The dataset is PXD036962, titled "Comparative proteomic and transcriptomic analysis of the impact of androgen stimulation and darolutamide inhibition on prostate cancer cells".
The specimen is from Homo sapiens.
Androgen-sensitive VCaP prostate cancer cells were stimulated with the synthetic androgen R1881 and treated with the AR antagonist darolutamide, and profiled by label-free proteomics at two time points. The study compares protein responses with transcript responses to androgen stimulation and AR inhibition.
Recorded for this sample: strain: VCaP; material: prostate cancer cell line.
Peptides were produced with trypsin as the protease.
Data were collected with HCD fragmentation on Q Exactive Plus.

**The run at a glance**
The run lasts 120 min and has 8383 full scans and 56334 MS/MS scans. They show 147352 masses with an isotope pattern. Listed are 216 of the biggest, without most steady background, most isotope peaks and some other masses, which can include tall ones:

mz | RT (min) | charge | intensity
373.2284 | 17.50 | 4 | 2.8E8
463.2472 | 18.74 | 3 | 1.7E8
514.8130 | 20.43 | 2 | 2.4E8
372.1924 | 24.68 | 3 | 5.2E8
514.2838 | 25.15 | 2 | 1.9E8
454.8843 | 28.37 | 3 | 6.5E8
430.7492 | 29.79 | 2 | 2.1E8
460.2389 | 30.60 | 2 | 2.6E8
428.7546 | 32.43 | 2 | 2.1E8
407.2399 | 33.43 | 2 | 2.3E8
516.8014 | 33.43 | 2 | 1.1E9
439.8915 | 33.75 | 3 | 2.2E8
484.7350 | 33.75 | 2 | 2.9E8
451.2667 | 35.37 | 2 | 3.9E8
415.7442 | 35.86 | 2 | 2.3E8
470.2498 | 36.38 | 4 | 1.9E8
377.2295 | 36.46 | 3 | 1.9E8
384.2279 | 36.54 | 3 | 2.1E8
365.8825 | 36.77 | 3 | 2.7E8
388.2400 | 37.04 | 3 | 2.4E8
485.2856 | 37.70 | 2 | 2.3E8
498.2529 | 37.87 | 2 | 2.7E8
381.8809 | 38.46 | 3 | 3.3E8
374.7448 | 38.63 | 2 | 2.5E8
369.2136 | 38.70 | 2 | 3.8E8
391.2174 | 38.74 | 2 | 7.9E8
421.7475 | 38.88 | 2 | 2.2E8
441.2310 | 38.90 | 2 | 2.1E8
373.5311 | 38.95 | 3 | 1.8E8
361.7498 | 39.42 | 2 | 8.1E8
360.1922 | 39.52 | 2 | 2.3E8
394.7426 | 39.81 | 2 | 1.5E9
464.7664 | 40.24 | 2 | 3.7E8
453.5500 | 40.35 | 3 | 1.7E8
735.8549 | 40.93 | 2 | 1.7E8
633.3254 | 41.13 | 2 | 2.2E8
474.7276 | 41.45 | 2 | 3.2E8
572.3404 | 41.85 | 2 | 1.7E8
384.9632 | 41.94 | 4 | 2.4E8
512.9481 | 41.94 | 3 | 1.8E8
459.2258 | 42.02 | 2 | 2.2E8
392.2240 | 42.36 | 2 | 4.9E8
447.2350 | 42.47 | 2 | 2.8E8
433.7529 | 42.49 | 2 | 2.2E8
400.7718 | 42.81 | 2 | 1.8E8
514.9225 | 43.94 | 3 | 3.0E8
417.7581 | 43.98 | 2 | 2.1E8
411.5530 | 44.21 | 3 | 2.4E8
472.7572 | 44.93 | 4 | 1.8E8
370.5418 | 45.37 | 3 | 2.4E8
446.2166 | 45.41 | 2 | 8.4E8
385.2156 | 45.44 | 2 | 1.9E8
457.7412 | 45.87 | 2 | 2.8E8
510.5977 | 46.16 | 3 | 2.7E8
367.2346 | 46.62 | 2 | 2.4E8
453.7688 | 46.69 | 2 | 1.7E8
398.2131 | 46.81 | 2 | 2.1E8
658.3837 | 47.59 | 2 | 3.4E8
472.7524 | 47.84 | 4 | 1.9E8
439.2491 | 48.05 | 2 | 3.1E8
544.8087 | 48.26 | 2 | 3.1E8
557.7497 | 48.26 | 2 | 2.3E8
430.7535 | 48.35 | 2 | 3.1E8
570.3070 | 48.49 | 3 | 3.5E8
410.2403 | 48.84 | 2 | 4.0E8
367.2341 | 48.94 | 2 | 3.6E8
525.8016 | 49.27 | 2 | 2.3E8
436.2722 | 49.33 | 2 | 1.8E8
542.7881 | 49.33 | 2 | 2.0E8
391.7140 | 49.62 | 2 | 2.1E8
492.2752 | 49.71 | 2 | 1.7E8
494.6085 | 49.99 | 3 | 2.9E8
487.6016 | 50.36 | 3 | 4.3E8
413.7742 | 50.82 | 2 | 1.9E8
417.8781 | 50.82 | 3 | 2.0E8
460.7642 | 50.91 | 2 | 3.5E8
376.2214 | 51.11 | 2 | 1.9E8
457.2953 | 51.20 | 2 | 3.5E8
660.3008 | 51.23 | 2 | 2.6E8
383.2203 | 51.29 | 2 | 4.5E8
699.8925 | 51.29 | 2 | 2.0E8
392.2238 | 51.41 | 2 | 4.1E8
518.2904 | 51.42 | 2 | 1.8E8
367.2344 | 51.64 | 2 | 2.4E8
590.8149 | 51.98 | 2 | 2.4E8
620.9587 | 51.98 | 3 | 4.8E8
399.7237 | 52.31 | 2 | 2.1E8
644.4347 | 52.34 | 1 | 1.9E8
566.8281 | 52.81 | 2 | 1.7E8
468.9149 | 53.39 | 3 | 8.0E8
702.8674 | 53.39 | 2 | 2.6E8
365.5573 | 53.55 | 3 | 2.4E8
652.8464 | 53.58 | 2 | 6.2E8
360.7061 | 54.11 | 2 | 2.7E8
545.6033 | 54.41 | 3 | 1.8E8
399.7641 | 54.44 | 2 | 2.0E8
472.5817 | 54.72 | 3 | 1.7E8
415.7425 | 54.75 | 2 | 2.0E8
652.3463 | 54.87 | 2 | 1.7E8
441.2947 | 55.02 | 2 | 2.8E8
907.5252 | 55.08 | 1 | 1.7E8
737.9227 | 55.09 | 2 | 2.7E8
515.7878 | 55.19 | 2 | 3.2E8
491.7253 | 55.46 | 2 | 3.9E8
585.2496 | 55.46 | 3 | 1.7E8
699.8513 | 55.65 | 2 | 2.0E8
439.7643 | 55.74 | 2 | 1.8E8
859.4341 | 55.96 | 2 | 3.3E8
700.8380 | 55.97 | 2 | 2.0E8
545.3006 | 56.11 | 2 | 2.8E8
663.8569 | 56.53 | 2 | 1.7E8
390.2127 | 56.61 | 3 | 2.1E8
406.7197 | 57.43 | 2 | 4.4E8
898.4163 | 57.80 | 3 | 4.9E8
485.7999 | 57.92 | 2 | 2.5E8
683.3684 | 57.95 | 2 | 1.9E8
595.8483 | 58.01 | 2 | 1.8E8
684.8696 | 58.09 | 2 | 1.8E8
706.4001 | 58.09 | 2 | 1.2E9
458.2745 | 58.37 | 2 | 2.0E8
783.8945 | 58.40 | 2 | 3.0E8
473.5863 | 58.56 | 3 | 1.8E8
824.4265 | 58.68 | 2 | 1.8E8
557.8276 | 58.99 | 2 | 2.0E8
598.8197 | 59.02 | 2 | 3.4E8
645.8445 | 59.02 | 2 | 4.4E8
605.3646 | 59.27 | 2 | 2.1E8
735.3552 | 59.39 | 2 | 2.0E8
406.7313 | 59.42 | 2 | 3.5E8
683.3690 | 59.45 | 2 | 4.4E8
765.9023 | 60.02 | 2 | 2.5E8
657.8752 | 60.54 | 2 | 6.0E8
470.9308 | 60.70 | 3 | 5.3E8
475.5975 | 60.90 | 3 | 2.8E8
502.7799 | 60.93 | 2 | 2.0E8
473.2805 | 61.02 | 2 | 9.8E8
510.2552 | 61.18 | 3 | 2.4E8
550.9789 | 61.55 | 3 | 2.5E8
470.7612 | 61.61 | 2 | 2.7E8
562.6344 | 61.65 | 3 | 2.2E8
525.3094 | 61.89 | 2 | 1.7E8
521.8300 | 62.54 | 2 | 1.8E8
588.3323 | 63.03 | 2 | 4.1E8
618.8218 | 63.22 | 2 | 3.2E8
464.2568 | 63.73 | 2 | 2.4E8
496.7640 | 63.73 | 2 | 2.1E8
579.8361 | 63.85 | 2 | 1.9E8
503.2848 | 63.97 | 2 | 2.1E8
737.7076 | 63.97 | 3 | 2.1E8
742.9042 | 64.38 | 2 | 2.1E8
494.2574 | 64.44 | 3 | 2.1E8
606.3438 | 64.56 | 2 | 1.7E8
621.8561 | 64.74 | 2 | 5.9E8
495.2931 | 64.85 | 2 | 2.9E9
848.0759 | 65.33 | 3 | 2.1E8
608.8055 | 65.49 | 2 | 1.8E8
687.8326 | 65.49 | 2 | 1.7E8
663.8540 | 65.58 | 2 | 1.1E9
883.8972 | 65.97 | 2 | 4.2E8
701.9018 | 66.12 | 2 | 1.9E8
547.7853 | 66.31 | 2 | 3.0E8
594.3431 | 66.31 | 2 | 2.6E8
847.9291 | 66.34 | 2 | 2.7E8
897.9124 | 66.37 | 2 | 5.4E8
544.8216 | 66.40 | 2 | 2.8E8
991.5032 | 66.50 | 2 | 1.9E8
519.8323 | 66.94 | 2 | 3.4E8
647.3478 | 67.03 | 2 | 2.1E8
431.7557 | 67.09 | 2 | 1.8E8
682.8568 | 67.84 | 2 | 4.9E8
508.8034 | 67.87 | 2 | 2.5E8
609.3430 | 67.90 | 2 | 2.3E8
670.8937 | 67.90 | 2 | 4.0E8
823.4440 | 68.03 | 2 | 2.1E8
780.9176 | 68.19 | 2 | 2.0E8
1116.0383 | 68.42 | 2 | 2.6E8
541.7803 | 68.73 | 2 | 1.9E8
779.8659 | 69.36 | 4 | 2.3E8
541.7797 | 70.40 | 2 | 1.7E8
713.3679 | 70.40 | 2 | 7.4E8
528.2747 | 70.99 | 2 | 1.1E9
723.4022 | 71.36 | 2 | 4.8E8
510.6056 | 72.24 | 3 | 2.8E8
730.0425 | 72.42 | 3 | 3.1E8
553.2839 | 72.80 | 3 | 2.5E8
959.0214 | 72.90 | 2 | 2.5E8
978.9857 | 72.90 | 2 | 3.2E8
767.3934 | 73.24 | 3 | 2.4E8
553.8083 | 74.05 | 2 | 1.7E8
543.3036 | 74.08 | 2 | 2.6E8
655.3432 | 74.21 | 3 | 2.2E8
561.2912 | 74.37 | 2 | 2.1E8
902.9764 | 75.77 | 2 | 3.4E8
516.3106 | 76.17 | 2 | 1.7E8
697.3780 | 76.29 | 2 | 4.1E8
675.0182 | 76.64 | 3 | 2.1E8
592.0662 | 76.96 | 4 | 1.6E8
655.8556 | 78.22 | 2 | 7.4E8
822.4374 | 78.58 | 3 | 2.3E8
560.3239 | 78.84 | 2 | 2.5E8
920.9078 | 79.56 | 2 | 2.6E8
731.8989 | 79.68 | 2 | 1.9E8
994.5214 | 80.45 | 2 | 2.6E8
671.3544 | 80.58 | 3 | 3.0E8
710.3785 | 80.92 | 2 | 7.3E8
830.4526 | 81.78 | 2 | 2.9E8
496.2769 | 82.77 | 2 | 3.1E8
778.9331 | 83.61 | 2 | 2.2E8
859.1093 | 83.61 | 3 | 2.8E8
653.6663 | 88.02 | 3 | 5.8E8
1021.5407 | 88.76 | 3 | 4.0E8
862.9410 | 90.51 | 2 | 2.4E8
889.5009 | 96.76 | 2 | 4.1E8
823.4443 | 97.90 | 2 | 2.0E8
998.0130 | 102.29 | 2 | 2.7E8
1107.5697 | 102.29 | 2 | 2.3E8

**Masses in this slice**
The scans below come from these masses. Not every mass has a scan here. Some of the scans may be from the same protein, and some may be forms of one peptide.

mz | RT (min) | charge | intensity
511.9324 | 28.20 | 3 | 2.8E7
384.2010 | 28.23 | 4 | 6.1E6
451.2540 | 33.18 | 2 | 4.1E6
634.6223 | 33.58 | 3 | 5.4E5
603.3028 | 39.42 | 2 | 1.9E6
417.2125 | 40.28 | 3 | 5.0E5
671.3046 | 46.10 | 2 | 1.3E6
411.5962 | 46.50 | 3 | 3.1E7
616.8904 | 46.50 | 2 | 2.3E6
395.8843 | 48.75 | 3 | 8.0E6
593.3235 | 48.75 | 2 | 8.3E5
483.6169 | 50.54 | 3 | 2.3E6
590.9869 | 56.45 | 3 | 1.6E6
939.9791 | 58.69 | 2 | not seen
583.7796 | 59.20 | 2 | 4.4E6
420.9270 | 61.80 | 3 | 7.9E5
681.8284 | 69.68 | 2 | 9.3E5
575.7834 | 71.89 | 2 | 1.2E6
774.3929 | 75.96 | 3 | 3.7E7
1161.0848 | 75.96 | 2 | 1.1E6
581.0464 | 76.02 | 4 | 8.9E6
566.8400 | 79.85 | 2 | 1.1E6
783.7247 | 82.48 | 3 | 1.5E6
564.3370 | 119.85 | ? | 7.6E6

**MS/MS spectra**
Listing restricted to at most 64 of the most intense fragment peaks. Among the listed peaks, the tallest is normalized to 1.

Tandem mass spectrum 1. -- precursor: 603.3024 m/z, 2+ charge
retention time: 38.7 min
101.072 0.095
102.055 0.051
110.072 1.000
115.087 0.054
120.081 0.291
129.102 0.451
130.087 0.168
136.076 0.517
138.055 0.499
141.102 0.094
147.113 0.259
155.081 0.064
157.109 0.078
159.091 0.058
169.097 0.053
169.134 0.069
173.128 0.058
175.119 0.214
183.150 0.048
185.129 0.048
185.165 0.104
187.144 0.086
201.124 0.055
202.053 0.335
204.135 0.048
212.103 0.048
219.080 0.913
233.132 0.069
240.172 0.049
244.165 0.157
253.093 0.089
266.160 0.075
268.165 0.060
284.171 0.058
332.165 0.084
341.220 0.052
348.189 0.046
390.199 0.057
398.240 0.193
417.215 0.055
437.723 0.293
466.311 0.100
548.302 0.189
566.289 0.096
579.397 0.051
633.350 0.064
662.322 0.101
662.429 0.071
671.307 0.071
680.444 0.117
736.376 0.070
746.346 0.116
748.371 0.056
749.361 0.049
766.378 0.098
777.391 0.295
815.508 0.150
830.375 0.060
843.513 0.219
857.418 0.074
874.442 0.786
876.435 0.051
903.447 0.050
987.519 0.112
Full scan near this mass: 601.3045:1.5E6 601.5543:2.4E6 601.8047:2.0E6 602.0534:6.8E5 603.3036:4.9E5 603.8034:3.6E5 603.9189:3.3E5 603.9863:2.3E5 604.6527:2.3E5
Potential peptides: {"AM[Oxidation]LPPNSFQGK": "99%"}
Source protein: 2,4-dienoyl-CoA reductase [(3E)-enoyl-CoA-producing], mitochondrial (DECR1, Q16698)
Ions assigned:
  101.072 Q immonium
  120.081 F immonium
  129.102 y1-H2O
  130.087 y1-NH3
  147.113 y1
  155.081 b2-CH4SO
  204.135 y2
  219.080 b2
  268.165 b3-CH4SO
  332.165 b3
  437.723 y8^2
  566.289 y5
  662.322 y6-H2O
  777.391 y7
  857.418 y8-NH3
  874.442 y8
  987.519 y9

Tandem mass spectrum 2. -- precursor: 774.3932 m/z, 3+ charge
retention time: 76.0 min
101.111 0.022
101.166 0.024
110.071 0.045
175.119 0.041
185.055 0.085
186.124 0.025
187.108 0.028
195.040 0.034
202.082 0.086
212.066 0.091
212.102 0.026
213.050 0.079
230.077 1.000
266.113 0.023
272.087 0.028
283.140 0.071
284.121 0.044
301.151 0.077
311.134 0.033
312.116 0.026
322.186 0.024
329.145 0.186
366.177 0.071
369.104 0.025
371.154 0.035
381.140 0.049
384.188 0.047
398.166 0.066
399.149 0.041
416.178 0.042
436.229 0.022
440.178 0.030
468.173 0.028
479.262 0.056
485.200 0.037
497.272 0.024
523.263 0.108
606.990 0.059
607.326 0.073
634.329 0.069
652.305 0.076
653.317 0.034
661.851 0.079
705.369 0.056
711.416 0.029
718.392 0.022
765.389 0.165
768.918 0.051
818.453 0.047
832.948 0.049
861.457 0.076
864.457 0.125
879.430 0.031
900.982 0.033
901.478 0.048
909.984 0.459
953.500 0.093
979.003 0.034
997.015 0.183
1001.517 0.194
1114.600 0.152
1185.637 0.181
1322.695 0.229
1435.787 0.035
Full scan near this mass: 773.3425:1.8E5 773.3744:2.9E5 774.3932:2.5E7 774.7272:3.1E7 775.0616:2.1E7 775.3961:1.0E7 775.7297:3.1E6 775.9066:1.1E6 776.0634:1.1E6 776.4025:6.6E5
Potential peptides: {"DNVSSPGGATIHALHVLESGGFR": "99%"}
Source protein: Pyrroline-5-carboxylate reductase 1, mitochondrial (PYCR1, P32322)
Ions assigned:
  110.071 H immonium
  175.119 y1
  187.108 VS internal
  202.082 a2
  212.066 b2-H2O
  212.102 PGG internal
  213.050 b2-NH3
  230.077 b2
  283.140 PGGA internal
  301.151 a3
  311.134 b3-H2O
  312.116 b3-NH3
  322.186 y2
  329.145 b3
  384.188 PGGAT internal
  398.166 b4-H2O
  399.149 b4-NH3
  416.178 b4
  436.229 y4
  479.262 HVLE internal
  485.200 b5-H2O
  497.272 PGGATI internal
  523.263 y5
  652.305 y6
  661.851 y12^2
  718.392 y13^2
  765.389 y7
  768.918 y14^2
  832.948 y16^2
  861.457 y17^2
  864.457 y8
  900.982 y18-H2O^2
  901.478 y18-NH3^2
  909.984 y18^2
  953.500 y19^2
  997.015 y20^2
  1001.517 y9
  1114.600 y10
  1185.637 y11
  1322.695 y12
  1435.787 y13

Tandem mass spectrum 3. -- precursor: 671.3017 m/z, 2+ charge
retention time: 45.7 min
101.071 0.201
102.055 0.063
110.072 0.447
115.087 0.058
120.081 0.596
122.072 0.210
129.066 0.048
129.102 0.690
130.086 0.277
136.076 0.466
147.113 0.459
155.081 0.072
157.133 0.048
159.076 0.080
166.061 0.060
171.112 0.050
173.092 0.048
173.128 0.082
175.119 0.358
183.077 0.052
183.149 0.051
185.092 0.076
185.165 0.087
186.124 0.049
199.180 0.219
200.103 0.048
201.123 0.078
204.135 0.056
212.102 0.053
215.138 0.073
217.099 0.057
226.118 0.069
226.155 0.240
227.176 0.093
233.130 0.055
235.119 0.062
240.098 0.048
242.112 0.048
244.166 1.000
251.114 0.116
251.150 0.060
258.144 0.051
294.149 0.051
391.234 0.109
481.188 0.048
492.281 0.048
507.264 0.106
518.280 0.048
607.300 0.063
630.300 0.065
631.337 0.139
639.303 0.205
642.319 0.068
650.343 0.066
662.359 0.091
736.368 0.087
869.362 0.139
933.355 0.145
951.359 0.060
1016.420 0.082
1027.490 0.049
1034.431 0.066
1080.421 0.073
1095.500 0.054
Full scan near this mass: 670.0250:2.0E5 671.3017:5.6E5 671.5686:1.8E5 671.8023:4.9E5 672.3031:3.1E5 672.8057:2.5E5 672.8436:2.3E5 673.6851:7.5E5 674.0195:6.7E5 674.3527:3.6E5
Potential peptides: {"[Formyl]-HTMM[Oxidation]FSATFPK": "45%", "[Formyl]-HTM[Oxidation]MFSATFPK": "35%"}
The site of the modification is ambiguous.
Source protein: ATP-dependent RNA helicase DDX3X (DDX3X, O00571) (or a close relative)
Ions assigned (best match):
  110.072 H immonium
  120.081 F immonium
  129.102 y1-H2O
  130.086 y1-NH3
  147.113 y1
  166.061 b1
  226.155 y2-H2O
  244.166 y2
  391.234 y3
  481.188 b4-CH4SO
  492.281 y4
  639.303 prec-CH4SO^2
  933.355 b8-H2O
  1080.421 b9-H2O

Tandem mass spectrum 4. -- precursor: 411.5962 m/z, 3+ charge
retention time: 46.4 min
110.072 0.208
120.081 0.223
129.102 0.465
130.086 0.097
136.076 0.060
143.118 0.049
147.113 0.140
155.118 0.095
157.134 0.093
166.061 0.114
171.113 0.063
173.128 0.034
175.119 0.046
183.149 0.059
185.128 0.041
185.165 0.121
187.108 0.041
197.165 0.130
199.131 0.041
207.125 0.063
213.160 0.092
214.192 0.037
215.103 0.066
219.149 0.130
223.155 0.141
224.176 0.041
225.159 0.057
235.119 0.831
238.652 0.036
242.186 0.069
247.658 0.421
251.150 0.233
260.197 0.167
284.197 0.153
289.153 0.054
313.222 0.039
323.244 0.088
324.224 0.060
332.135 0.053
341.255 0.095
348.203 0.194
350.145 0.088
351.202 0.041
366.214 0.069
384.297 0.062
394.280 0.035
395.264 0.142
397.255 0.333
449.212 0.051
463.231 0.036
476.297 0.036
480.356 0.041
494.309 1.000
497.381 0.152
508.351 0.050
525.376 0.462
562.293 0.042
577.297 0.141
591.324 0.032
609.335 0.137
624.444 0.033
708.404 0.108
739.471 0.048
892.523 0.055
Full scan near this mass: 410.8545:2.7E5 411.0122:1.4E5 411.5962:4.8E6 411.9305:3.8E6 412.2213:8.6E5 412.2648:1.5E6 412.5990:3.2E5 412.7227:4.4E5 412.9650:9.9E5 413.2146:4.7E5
Potential peptides: {"KLVAIVDPHIK": "99%"}
Source protein: Neutral alpha-glucosidase AB (GANAB, Q14697)
Ions assigned:
  110.072 H immonium
  129.102 y1-H2O
  130.086 y1-NH3
  143.118 VA-CO internal
  147.113 y1
  157.134 AI-CO internal
  171.113 VA internal
  185.128 AI internal
  185.165 LV-CO internal
  187.108 VD-CO internal
  199.131 y3^2
  207.125 PH-CO internal
  213.160 LV internal
  214.192 a2
  215.103 VD internal
  223.155 HI-CO internal
  224.176 b2-H2O
  225.159 b2-NH3
  235.119 PH internal
  242.186 b2
  247.658 y4^2
  251.150 HI internal
  260.197 y2
  284.197 LVA internal
  323.244 b3-H2O
  324.224 b3-NH3
  341.255 b3
  348.203 PHI internal
  350.145 DPH internal
  394.280 b4-H2O
  395.264 b4-NH3
  397.255 y3
  449.212 VDPH internal
  463.231 DPHI internal
  476.297 y4-H2O
  494.309 y4
  497.381 a5
  508.351 b5-NH3
  525.376 b5
  591.324 y5-H2O
  609.335 y5
  624.444 b6
  708.404 y6
  739.471 b7
  892.523 y8

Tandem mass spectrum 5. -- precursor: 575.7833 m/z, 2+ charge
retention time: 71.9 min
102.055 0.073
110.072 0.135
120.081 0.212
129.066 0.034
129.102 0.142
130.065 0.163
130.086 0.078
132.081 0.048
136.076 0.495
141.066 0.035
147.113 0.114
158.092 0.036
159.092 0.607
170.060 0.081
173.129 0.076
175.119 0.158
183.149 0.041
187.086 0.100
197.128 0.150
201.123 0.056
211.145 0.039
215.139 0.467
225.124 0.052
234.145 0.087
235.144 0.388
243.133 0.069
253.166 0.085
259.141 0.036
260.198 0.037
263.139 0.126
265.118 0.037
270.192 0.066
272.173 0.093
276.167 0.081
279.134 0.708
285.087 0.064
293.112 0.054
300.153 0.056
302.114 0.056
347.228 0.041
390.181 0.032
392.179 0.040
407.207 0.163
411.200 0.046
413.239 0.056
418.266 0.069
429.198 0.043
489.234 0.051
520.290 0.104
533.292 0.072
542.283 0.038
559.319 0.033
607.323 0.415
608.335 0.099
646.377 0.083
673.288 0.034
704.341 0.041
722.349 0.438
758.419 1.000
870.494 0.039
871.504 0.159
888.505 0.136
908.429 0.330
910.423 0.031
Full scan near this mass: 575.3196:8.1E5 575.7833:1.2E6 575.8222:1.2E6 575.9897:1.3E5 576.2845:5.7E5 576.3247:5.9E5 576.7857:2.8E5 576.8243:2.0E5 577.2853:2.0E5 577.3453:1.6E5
Potential peptides: {"ELWDSIMTR": "99%"}
Source protein: Spliceosome associated factor 3, U4/U6 recycling protein (SART3, Q15020)
Ions assigned:
  102.055 a1
  158.092 y1-NH3
  159.092 W immonium
  175.119 y1
  215.139 a2
  225.124 b2-H2O
  243.133 b2
  259.141 y2-NH3
  276.167 y2
  390.181 y3-NH3
  407.207 y3
  411.200 b3-H2O
  520.290 y4
  607.323 y5
  704.341 y6-H2O
  722.349 y6
  908.429 y7

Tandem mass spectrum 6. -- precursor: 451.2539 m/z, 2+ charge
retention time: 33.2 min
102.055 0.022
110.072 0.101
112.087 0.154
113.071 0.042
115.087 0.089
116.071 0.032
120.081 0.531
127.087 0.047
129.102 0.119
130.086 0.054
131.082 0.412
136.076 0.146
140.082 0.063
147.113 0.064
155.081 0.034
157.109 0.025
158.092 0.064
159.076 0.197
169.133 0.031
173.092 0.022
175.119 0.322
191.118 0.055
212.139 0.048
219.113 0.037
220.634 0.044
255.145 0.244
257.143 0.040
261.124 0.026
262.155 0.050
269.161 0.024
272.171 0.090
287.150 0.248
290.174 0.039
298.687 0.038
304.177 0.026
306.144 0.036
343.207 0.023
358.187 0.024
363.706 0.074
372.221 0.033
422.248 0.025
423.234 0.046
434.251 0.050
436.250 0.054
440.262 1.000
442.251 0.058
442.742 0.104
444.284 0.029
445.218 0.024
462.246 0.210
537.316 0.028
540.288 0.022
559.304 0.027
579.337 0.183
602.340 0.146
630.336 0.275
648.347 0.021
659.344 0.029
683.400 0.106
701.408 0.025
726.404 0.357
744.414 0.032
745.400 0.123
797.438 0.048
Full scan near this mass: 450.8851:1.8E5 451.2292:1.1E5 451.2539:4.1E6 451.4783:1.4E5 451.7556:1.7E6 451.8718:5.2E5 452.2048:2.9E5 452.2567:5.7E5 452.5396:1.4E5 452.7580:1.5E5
Potential peptides: {"SAFRPAPR": "99%"}
Source protein: Pyrroline-5-carboxylate reductase 1, mitochondrial (PYCR1, P32322)
Ions assigned:
  112.087 R-NH3 immonium
  120.081 F immonium
  131.082 a2
  157.109 y1-H2O
  158.092 y1-NH3
  159.076 b2
  175.119 y1
  191.118 AF-CO internal
  219.113 AF internal
  220.634 y4^2
  255.145 y2-NH3
  272.171 y2
  290.174 y5-NH3^2
  298.687 y5^2
  304.177 FR internal
  306.144 b3
  343.207 y3
  363.706 y6-NH3^2
  372.221 y6^2
  422.248 y4-H2O
  423.234 y4-NH3
  434.251 a4
  440.262 y4
  442.251 prec-H2O^2
  442.742 prec-NH3^2
  445.218 b4-NH3
  462.246 b4
  559.304 b5
  579.337 y5-NH3
  602.340 a6
  630.336 b6
  726.404 y6-NH3
  797.438 y7-NH3

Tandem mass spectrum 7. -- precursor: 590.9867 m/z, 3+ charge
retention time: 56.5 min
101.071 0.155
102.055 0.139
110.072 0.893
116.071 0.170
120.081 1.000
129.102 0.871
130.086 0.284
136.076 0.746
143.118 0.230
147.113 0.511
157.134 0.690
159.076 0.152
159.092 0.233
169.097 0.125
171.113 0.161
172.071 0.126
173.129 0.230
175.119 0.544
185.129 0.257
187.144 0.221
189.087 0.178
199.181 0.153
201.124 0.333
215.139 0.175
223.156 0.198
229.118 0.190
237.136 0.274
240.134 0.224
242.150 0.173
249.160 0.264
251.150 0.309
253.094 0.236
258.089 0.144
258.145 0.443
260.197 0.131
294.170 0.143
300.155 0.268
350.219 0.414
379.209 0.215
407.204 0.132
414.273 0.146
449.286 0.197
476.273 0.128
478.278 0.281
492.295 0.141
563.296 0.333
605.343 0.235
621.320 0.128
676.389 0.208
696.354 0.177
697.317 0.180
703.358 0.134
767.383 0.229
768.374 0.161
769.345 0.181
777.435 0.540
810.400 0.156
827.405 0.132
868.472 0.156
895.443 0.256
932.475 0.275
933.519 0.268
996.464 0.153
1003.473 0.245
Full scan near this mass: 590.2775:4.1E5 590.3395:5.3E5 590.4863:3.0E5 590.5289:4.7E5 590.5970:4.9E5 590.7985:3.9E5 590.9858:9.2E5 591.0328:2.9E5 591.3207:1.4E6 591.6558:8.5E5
Potential peptides: {"HIVVSC[Carbamidomethyl]AAGVTISSIEK": "99%"}
Source protein: Pyrroline-5-carboxylate reductase 1, mitochondrial (PYCR1, P32322)
Ions assigned:
  102.055 E immonium
  110.072 H immonium
  129.102 y1-H2O
  130.086 y1-NH3
  147.113 y1
  223.156 a2
  251.150 b2
  258.145 y2-H2O
  350.219 b3
  449.286 b4
  476.273 y4
  563.296 y5
  676.389 y6
  696.354 b6
  767.383 b7
  777.435 y7
  895.443 b9
  933.519 y9

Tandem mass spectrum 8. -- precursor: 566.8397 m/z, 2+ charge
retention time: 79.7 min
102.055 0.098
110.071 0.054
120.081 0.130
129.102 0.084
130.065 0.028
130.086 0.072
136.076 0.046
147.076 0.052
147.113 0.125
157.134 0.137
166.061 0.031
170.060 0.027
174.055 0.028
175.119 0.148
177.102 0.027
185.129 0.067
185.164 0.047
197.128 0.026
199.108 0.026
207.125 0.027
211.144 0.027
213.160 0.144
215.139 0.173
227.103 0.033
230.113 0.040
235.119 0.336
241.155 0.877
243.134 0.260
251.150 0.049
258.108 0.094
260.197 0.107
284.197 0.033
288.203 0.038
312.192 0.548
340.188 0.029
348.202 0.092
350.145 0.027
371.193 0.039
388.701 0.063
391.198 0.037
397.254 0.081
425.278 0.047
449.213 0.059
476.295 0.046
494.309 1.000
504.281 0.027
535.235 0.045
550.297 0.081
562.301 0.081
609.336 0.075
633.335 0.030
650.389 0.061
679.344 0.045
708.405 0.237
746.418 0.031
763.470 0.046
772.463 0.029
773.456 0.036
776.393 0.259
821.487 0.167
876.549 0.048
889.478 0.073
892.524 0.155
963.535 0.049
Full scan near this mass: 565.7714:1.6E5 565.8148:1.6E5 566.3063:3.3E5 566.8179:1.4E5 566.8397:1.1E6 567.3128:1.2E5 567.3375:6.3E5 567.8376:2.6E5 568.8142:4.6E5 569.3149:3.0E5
Relative to scan 4, this peptide measures about 100.10 Da lighter. The peaks in common include scan 4's y1, y2, y3, y4, y5, y6 and y8. Moved by the same mass: that scan's b3 to 241.155 (b2 here), b5 to 425.278 (b4 here).
Potential peptides: {"[Formyl]-LVAIVDPHIK": "90%"}
Source protein: Neutral alpha-glucosidase AB (GANAB, Q14697)
Ions assigned:
  110.071 H immonium
  129.102 y1-H2O
  130.086 y1-NH3
  147.113 y1
  157.134 AI-CO internal
  185.129 AI internal
  207.125 PH-CO internal
  213.160 a2
  235.119 PH internal
  241.155 b2
  251.150 HI internal
  260.197 y2
  284.197 a3
  312.192 b3
  348.202 PHI internal
  350.145 DPH internal
  397.254 y3
  425.278 b4
  449.213 VDPH internal
  476.295 y4-H2O
  494.309 y4
  609.336 y5
  708.405 y6
  821.487 y7
  892.524 y8

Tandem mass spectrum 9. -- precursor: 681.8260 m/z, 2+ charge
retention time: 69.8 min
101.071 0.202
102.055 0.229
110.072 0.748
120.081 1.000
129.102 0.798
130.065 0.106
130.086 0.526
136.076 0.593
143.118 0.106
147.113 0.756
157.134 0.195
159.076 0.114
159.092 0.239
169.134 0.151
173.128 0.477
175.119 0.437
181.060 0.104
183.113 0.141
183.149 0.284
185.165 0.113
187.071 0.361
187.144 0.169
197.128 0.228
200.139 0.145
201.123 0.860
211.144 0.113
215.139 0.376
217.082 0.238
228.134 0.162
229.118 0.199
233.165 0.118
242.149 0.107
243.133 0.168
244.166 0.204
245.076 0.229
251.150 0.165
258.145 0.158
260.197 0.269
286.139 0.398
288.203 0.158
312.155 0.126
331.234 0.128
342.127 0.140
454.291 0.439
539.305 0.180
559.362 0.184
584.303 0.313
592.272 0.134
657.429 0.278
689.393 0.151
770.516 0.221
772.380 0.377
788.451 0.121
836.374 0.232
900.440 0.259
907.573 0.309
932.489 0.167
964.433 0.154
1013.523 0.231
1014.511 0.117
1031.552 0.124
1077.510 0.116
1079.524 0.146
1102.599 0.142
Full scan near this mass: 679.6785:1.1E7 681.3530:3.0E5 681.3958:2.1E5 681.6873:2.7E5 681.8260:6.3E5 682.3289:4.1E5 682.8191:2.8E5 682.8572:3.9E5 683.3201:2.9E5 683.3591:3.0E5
Potential peptides: {"DAVLQGM[Oxidation]FYFR": "90%"}
Source protein: Glutamate--cysteine ligase catalytic subunit (GCLC, P48506)
Ions assigned:
  101.071 Q immonium
  120.081 F immonium
  136.076 Y immonium
  159.076 a2
  175.119 y1
  187.071 b2
  258.145 a3
  286.139 b3
  584.303 b6
  772.380 y6-CH4SO
  836.374 y6
  900.440 y7-CH4SO
  964.433 y7
  1013.523 y8-CH4SO
  1077.510 y8

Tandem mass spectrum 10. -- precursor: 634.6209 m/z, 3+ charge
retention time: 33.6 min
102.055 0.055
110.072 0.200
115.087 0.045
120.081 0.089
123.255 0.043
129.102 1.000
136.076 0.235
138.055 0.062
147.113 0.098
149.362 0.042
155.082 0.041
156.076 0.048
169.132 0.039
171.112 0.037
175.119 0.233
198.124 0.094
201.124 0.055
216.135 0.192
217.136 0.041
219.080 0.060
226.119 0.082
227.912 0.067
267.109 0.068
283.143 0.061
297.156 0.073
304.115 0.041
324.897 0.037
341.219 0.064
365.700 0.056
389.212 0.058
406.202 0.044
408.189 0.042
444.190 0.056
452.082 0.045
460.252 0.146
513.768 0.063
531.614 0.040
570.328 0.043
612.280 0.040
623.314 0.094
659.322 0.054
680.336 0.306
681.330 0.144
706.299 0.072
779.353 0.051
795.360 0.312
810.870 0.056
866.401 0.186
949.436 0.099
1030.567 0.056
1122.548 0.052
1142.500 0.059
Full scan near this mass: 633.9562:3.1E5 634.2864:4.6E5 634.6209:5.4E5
Potential peptides: unassigned
Part of the spectrum fits: SKPGAAM[Oxidation]VEM[Oxidation]ADGYAVDR, charge 3, m/z 633.96; its peaks: y1 175.119, b2 216.135, y3 389.212, y4 460.252, y5 623.314, b7 659.322, y6 680.336, y7 795.360, y8 866.401

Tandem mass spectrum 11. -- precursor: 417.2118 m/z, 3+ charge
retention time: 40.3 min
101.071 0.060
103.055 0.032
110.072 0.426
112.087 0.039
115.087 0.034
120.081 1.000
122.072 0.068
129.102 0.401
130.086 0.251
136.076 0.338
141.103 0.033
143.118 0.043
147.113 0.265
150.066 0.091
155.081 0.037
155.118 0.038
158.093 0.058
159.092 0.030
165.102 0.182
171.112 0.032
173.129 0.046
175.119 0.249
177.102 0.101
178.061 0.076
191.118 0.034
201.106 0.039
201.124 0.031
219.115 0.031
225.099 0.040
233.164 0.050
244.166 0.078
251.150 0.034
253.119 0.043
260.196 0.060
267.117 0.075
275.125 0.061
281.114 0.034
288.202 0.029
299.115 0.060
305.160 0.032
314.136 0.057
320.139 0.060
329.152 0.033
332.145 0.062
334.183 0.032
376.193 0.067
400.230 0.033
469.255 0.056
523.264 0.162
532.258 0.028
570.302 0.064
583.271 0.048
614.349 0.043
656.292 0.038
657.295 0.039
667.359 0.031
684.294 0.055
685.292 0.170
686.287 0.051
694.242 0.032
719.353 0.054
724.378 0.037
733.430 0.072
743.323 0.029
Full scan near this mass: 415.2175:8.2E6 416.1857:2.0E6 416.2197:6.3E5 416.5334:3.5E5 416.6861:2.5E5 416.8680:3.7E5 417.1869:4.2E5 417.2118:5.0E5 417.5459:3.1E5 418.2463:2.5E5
Potential peptides: {"HHGPPGPTFFR": "99%"}
Source protein: Leucine zipper putative tumor suppressor 2 (LZTS2, Q9BRK4)
Ions assigned:
  110.072 H immonium
  112.087 R-NH3 immonium
  120.081 F immonium
  158.093 y1-NH3
  175.119 y1
  275.125 b2
  305.160 y2-NH3
  314.136 b3-H2O
  332.145 b3
  334.183 y5^2
  469.255 y3
  570.302 y4
  583.271 b6
  667.359 y5
  724.378 y6

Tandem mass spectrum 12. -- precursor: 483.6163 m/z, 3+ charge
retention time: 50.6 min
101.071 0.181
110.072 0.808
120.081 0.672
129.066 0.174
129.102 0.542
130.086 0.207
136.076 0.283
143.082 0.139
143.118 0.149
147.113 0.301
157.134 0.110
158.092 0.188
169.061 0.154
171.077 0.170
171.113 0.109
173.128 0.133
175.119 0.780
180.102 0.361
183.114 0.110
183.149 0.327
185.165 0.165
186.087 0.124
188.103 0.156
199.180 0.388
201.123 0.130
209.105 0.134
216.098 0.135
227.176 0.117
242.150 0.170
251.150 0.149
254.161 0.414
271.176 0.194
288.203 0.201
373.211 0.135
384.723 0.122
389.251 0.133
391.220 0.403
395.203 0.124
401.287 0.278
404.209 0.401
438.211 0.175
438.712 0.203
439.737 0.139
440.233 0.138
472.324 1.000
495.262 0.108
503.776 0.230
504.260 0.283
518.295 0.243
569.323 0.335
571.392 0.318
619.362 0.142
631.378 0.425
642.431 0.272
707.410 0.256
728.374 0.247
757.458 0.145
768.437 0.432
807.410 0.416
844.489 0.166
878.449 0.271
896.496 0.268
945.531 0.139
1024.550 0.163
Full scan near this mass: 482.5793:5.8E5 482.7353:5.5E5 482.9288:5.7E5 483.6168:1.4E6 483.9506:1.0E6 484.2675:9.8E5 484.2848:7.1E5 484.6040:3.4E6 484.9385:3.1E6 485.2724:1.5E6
Potential peptides: {"RPHLTSDAVALLR": "99%"}
Source protein: Epidermal growth factor receptor kinase substrate 8-like protein 1 (EPS8L1, Q8TE68)
Ions assigned:
  110.072 H immonium
  143.118 AV-CO internal
  158.092 y1-NH3
  171.113 AV internal
  175.119 y1
  199.180 LL-CO internal
  227.176 LL internal
  242.150 AVA internal
  251.150 HL internal
  254.161 b2
  271.176 y2-NH3
  288.203 y2
  373.211 b3-H2O
  391.220 b3
  395.203 b7-H2O^2
  401.287 y3
  404.209 b7^2
  472.324 y4
  571.392 y5
  642.431 y6
  757.458 y7
  807.410 b7
  844.489 y8
  878.449 b8
  945.531 y9

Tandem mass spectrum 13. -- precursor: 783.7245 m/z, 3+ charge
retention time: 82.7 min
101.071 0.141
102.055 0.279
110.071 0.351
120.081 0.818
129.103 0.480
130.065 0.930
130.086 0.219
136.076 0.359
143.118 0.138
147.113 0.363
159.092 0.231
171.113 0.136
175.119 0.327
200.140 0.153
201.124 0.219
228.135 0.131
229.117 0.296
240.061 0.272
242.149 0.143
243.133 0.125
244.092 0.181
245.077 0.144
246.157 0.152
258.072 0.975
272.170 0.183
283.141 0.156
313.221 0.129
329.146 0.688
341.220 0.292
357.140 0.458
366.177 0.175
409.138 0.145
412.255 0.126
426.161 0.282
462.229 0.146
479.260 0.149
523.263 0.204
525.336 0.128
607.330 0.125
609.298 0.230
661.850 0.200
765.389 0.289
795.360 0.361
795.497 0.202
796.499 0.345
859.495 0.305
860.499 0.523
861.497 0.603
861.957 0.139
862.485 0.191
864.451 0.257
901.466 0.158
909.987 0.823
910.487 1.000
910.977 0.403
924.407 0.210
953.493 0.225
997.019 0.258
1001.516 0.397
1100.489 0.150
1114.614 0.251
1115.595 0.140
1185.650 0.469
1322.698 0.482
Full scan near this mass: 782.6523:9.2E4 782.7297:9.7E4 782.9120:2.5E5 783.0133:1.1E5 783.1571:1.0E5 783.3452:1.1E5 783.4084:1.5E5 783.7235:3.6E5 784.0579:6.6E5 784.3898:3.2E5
Relative to scan 2, this peptide measures about 27.99 Da heavier. The peaks in common include that scan's y9, y10, y11, y12, y12^2, y18^2, y19^2 and y20^2. Shifted by that mass: scan 2's b2 to 258.072, b3 to 357.140.
Potential peptides: {"[Formyl]-DNVSSPGGATIHALHVLESGGFR": "85%"}
Source protein: Pyrroline-5-carboxylate reductase 1, mitochondrial (PYCR1, P32322)
Ions assigned:
  102.055 E immonium
  110.071 H immonium
  120.081 F immonium
  175.119 y1
  240.061 b2-H2O
  243.133 LE internal
  258.072 b2
  283.141 PGGA internal
  329.146 a3
  357.140 b3
  426.161 b4-H2O
  479.260 HVLE internal
  523.263 y5
  661.850 y12^2
  765.389 y7
  864.451 y8
  901.466 y18-NH3^2
  909.987 y18^2
  910.487 y18^2 13C
  953.493 y19^2
  997.019 y20^2
  1001.516 y9
  1114.614 y10
  1185.650 y11
  1322.698 y12

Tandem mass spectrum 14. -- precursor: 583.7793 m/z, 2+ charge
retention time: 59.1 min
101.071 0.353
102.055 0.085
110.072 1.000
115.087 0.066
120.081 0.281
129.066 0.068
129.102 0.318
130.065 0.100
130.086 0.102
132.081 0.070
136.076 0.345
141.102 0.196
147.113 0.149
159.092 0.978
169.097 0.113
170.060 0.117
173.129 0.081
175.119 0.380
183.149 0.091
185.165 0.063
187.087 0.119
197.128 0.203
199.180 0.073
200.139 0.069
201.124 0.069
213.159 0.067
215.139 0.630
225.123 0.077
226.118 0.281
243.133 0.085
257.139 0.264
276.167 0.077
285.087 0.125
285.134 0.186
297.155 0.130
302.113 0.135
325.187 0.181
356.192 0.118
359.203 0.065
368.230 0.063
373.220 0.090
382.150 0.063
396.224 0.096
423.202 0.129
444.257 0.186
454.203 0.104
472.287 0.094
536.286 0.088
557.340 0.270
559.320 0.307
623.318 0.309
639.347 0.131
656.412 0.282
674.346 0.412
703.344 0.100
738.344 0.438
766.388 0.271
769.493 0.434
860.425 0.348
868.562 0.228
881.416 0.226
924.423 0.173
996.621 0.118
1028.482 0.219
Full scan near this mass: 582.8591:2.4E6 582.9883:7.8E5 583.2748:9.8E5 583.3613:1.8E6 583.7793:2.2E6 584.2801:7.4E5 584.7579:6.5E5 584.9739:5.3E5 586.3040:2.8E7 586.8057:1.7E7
Against scan 5, the neutral mass is about 15.99 Da heavier. Shared peaks include scan 5's b2, y1 and y2. Shifted by that mass: that scan's y3 to 423.202, y4 to 536.286, y5 to 623.318, y6 to 738.344, y7 to 924.423.
Potential peptides: {"ELWDSIM[Oxidation]TR": "99%"}
Source protein: Spliceosome associated factor 3, U4/U6 recycling protein (SART3, Q15020)
Ions assigned:
  102.055 a1
  159.092 W immonium
  175.119 y1
  215.139 a2
  225.123 b2-H2O
  243.133 b2
  276.167 y2
  359.203 y3-CH4SO
  423.202 y3
  454.203 y7-NH3^2
  472.287 y4-CH4SO
  536.286 y4
  559.320 y5-CH4SO
  623.318 y5
  674.346 y6-CH4SO
  738.344 y6
  860.425 y7-CH4SO
  924.423 y7
Likely interfering peptide: APQVLVLAPTR, charge 2, m/z 582.86; its peaks: b2 169.097, b3 297.155, y3 373.220, b4 396.224, y4 444.257, y5 557.340, y6 656.412, y7 769.493, y8 868.562, y9 996.621

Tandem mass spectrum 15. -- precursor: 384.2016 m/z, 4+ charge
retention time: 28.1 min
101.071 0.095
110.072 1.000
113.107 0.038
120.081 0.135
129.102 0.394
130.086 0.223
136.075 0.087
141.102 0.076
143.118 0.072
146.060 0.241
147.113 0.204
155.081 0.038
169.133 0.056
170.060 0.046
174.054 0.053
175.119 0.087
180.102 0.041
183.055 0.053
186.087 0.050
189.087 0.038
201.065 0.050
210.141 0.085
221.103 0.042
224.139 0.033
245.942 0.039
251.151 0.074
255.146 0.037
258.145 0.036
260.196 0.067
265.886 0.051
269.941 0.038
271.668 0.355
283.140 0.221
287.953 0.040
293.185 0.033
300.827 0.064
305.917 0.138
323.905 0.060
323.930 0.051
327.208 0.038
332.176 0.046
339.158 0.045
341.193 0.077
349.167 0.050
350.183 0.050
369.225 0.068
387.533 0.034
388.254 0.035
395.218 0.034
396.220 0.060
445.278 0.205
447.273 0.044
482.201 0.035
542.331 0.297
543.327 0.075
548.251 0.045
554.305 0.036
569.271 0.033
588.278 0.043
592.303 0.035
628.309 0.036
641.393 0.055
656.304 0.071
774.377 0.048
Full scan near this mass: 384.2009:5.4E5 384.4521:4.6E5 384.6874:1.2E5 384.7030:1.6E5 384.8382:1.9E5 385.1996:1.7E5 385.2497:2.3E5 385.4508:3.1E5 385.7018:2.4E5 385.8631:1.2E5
Potential peptides: {"M[Oxidation]LLHSEQHPGQLK": "99%"}
Source protein: Pyrroline-5-carboxylate reductase 1, mitochondrial (PYCR1, P32322)
Ions assigned:
  101.071 Q immonium
  110.072 H immonium
  129.102 y1-H2O
  130.086 y1-NH3
  147.113 y1
  260.196 y2
  271.668 y5^2
  283.140 PGQ internal
  387.533 y10^3
  388.254 y3
  445.278 y4
  447.273 b4-CH4SO
  482.201 HSEQ internal
  542.331 y5

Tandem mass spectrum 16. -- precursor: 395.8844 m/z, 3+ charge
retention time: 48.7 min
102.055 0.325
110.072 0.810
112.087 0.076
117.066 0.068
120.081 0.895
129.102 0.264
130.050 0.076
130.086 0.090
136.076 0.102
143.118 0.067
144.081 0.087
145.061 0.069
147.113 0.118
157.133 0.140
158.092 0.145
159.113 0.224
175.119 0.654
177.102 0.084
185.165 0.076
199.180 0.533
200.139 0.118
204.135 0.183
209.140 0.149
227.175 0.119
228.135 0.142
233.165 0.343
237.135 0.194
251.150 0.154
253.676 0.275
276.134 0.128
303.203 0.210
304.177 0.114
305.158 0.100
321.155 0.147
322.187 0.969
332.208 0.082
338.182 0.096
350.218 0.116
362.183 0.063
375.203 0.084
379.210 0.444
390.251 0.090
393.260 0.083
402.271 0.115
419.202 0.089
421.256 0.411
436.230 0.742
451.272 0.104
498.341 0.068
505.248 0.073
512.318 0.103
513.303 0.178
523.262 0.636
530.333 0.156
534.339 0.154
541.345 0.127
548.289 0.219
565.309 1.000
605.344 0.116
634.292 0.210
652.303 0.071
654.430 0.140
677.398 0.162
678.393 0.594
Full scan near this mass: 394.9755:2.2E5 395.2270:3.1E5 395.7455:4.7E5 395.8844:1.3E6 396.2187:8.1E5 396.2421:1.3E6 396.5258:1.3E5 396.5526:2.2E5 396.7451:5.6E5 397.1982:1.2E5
Compared with scan 2, the neutral mass is about 1135.53 Da lighter. Shared peaks include scan 2's y1, y4, y5 and y6.
Potential peptides: {"ALHVLESGGFR": "99%"}
Source protein: Pyrroline-5-carboxylate reductase 1, mitochondrial (PYCR1, P32322)
Ions assigned:
  102.055 E immonium
  110.072 H immonium
  112.087 R-NH3 immonium
  117.066 SG-CO internal
  120.081 F immonium
  145.061 SG internal
  157.133 a2
  158.092 y1-NH3
  175.119 y1
  209.140 HV-CO internal
  237.135 HV internal
  251.150 LH internal
  304.177 b3-H2O
  305.158 y2-NH3
  322.187 b3
  350.218 LHV internal
  362.183 y3-NH3
  379.210 y3
  393.260 a4
  419.202 y4-NH3
  421.256 b4
  436.230 y4
  505.248 y5-H2O
  523.262 y5
  534.339 b5
  634.292 y6-H2O
  652.303 y6

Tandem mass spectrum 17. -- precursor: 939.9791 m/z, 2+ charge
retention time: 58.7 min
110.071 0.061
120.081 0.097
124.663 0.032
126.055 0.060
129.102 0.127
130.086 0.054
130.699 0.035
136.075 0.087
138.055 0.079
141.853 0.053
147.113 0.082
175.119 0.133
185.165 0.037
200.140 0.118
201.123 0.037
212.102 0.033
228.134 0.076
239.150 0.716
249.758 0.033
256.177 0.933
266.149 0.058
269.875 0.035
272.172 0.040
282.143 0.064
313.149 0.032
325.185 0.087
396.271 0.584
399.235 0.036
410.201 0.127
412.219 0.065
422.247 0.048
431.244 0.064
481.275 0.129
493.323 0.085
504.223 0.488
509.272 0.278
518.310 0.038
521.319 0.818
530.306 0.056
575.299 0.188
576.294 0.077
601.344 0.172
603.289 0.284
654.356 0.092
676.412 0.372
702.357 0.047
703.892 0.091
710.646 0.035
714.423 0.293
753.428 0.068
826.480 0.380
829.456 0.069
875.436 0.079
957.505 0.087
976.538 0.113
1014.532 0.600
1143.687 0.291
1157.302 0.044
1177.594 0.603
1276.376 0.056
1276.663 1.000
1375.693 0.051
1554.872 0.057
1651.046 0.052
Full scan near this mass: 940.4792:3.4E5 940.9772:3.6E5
Potential peptides: {"VRPC[Trioxidation]VVYGGADIGQQIR": "90%"}
Source protein: ATP-dependent RNA helicase DDX3X (DDX3X, O00571) (or a close relative)
Ions assigned:
  136.075 Y immonium
  175.119 y1
  239.150 b2-NH3
  256.177 b2
  399.235 y3-NH3
  504.223 b4
  575.299 a5
  601.344 y5
  603.289 b5
  702.357 b6
  714.423 y6
  829.456 y7
  957.505 y9
  1014.532 y10
  1177.594 y11
  1276.663 y12

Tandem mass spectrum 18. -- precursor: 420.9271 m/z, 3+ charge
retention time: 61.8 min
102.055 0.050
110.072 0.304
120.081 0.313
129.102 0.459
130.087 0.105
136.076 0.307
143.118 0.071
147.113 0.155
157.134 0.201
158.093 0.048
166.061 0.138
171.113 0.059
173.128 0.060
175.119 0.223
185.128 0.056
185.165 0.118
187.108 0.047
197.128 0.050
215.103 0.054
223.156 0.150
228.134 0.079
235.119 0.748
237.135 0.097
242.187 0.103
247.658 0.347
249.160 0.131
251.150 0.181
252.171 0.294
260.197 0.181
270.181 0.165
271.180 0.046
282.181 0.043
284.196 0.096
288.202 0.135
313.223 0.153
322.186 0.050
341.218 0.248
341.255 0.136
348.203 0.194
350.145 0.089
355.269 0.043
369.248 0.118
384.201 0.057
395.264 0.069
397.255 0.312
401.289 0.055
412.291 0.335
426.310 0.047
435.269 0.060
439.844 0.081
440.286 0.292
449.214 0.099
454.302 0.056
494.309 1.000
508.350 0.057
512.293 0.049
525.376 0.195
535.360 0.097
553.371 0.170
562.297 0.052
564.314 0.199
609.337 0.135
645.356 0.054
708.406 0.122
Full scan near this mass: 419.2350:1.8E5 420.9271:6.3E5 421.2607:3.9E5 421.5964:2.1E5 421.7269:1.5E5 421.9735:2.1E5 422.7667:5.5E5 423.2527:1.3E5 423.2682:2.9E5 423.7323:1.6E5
Against scan 4, the neutral mass is about 27.99 Da heavier. The peaks in common include that scan's y1, y2, y3, y4, y4^2, y5 and y6. Shifted by that mass: that scan's b2 to 270.181, b3 to 369.248, b5 to 553.371.
Potential peptides: {"[Formyl]-KLVAIVDPHIK": "65%"}
Source protein: Neutral alpha-glucosidase AB (GANAB, Q14697), if the peptide is right
Ions assigned:
  110.072 H immonium
  129.102 a1
  130.087 y1-NH3
  143.118 VA-CO internal
  147.113 y1
  171.113 VA internal
  185.128 b3^2
  187.108 VD-CO internal
  215.103 VD internal
  223.156 HI-CO internal
  235.119 PH internal
  242.187 a2
  247.658 y4^2
  251.150 HI internal
  252.171 b2-H2O
  260.197 y2
  270.181 b2
  284.196 LVA internal
  341.255 a3
  348.203 PHI internal
  350.145 DPH internal
  369.248 b3
  397.255 y3
  412.291 a4
  440.286 b4
  449.214 VDPH internal
  494.309 y4
  525.376 a5
  535.360 b5-H2O
  553.371 b5
  609.337 y5
  708.406 y6

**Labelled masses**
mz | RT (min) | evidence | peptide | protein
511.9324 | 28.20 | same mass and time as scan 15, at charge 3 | M[Oxidation]LLHSEQHPGQLK | PYCR1
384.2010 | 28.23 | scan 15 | M[Oxidation]LLHSEQHPGQLK | PYCR1
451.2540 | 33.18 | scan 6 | SAFRPAPR | PYCR1
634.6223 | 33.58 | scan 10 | unlabelled | -
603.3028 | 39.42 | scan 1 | AM[Oxidation]LPPNSFQGK | DECR1
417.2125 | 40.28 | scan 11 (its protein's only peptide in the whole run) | HHGPPGPTFFR | LZTS2 (rests on one peptide)
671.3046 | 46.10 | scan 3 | [Formyl]-HTMM[Oxidation]FSATFPK (site uncertain) | DDX3X (or a close relative)
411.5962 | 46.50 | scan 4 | KLVAIVDPHIK | GANAB
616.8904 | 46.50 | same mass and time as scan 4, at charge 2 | KLVAIVDPHIK | GANAB
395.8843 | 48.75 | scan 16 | ALHVLESGGFR | PYCR1
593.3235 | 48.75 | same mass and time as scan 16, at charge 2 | ALHVLESGGFR | PYCR1
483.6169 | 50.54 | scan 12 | RPHLTSDAVALLR | EPS8L1
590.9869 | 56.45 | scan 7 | HIVVSC[Carbamidomethyl]AAGVTISSIEK | PYCR1
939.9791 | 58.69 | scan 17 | VRPC[Trioxidation]VVYGGADIGQQIR | DDX3X (or a close relative)
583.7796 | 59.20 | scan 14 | ELWDSIM[Oxidation]TR | SART3
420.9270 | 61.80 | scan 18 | [Formyl]-KLVAIVDPHIK (uncertain) | GANAB, if the peptide is right
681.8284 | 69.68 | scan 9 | DAVLQGM[Oxidation]FYFR | GCLC
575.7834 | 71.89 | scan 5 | ELWDSIMTR | SART3
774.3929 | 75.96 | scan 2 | DNVSSPGGATIHALHVLESGGFR | PYCR1
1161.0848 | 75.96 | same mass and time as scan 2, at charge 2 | DNVSSPGGATIHALHVLESGGFR | PYCR1
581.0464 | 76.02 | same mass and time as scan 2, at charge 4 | DNVSSPGGATIHALHVLESGGFR | PYCR1
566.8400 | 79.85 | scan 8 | [Formyl]-LVAIVDPHIK | GANAB
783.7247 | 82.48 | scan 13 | [Formyl]-DNVSSPGGATIHALHVLESGGFR | PYCR1
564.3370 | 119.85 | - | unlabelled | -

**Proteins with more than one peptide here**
- Scans 2, 6, 7, 13, 15 and 16: 5 peptides of Pyrroline-5-carboxylate reductase 1, mitochondrial (PYCR1, P32322). These scans cover residues 90-106, 109-116 and 216-251 of its 319 residues.
- Scans 3 and 17: 2 peptides of ATP-dependent RNA helicase DDX3X (DDX3X, O00571). These scans cover residues 295-311 and 377-387 of its 662 residues. Each could also come from a close relative.
- Scans 4 and 8: 2 peptides of Neutral alpha-glucosidase AB (GANAB, Q14697). These scans cover residues 462-472 of its 944 residues. Scan 18 may belong here too.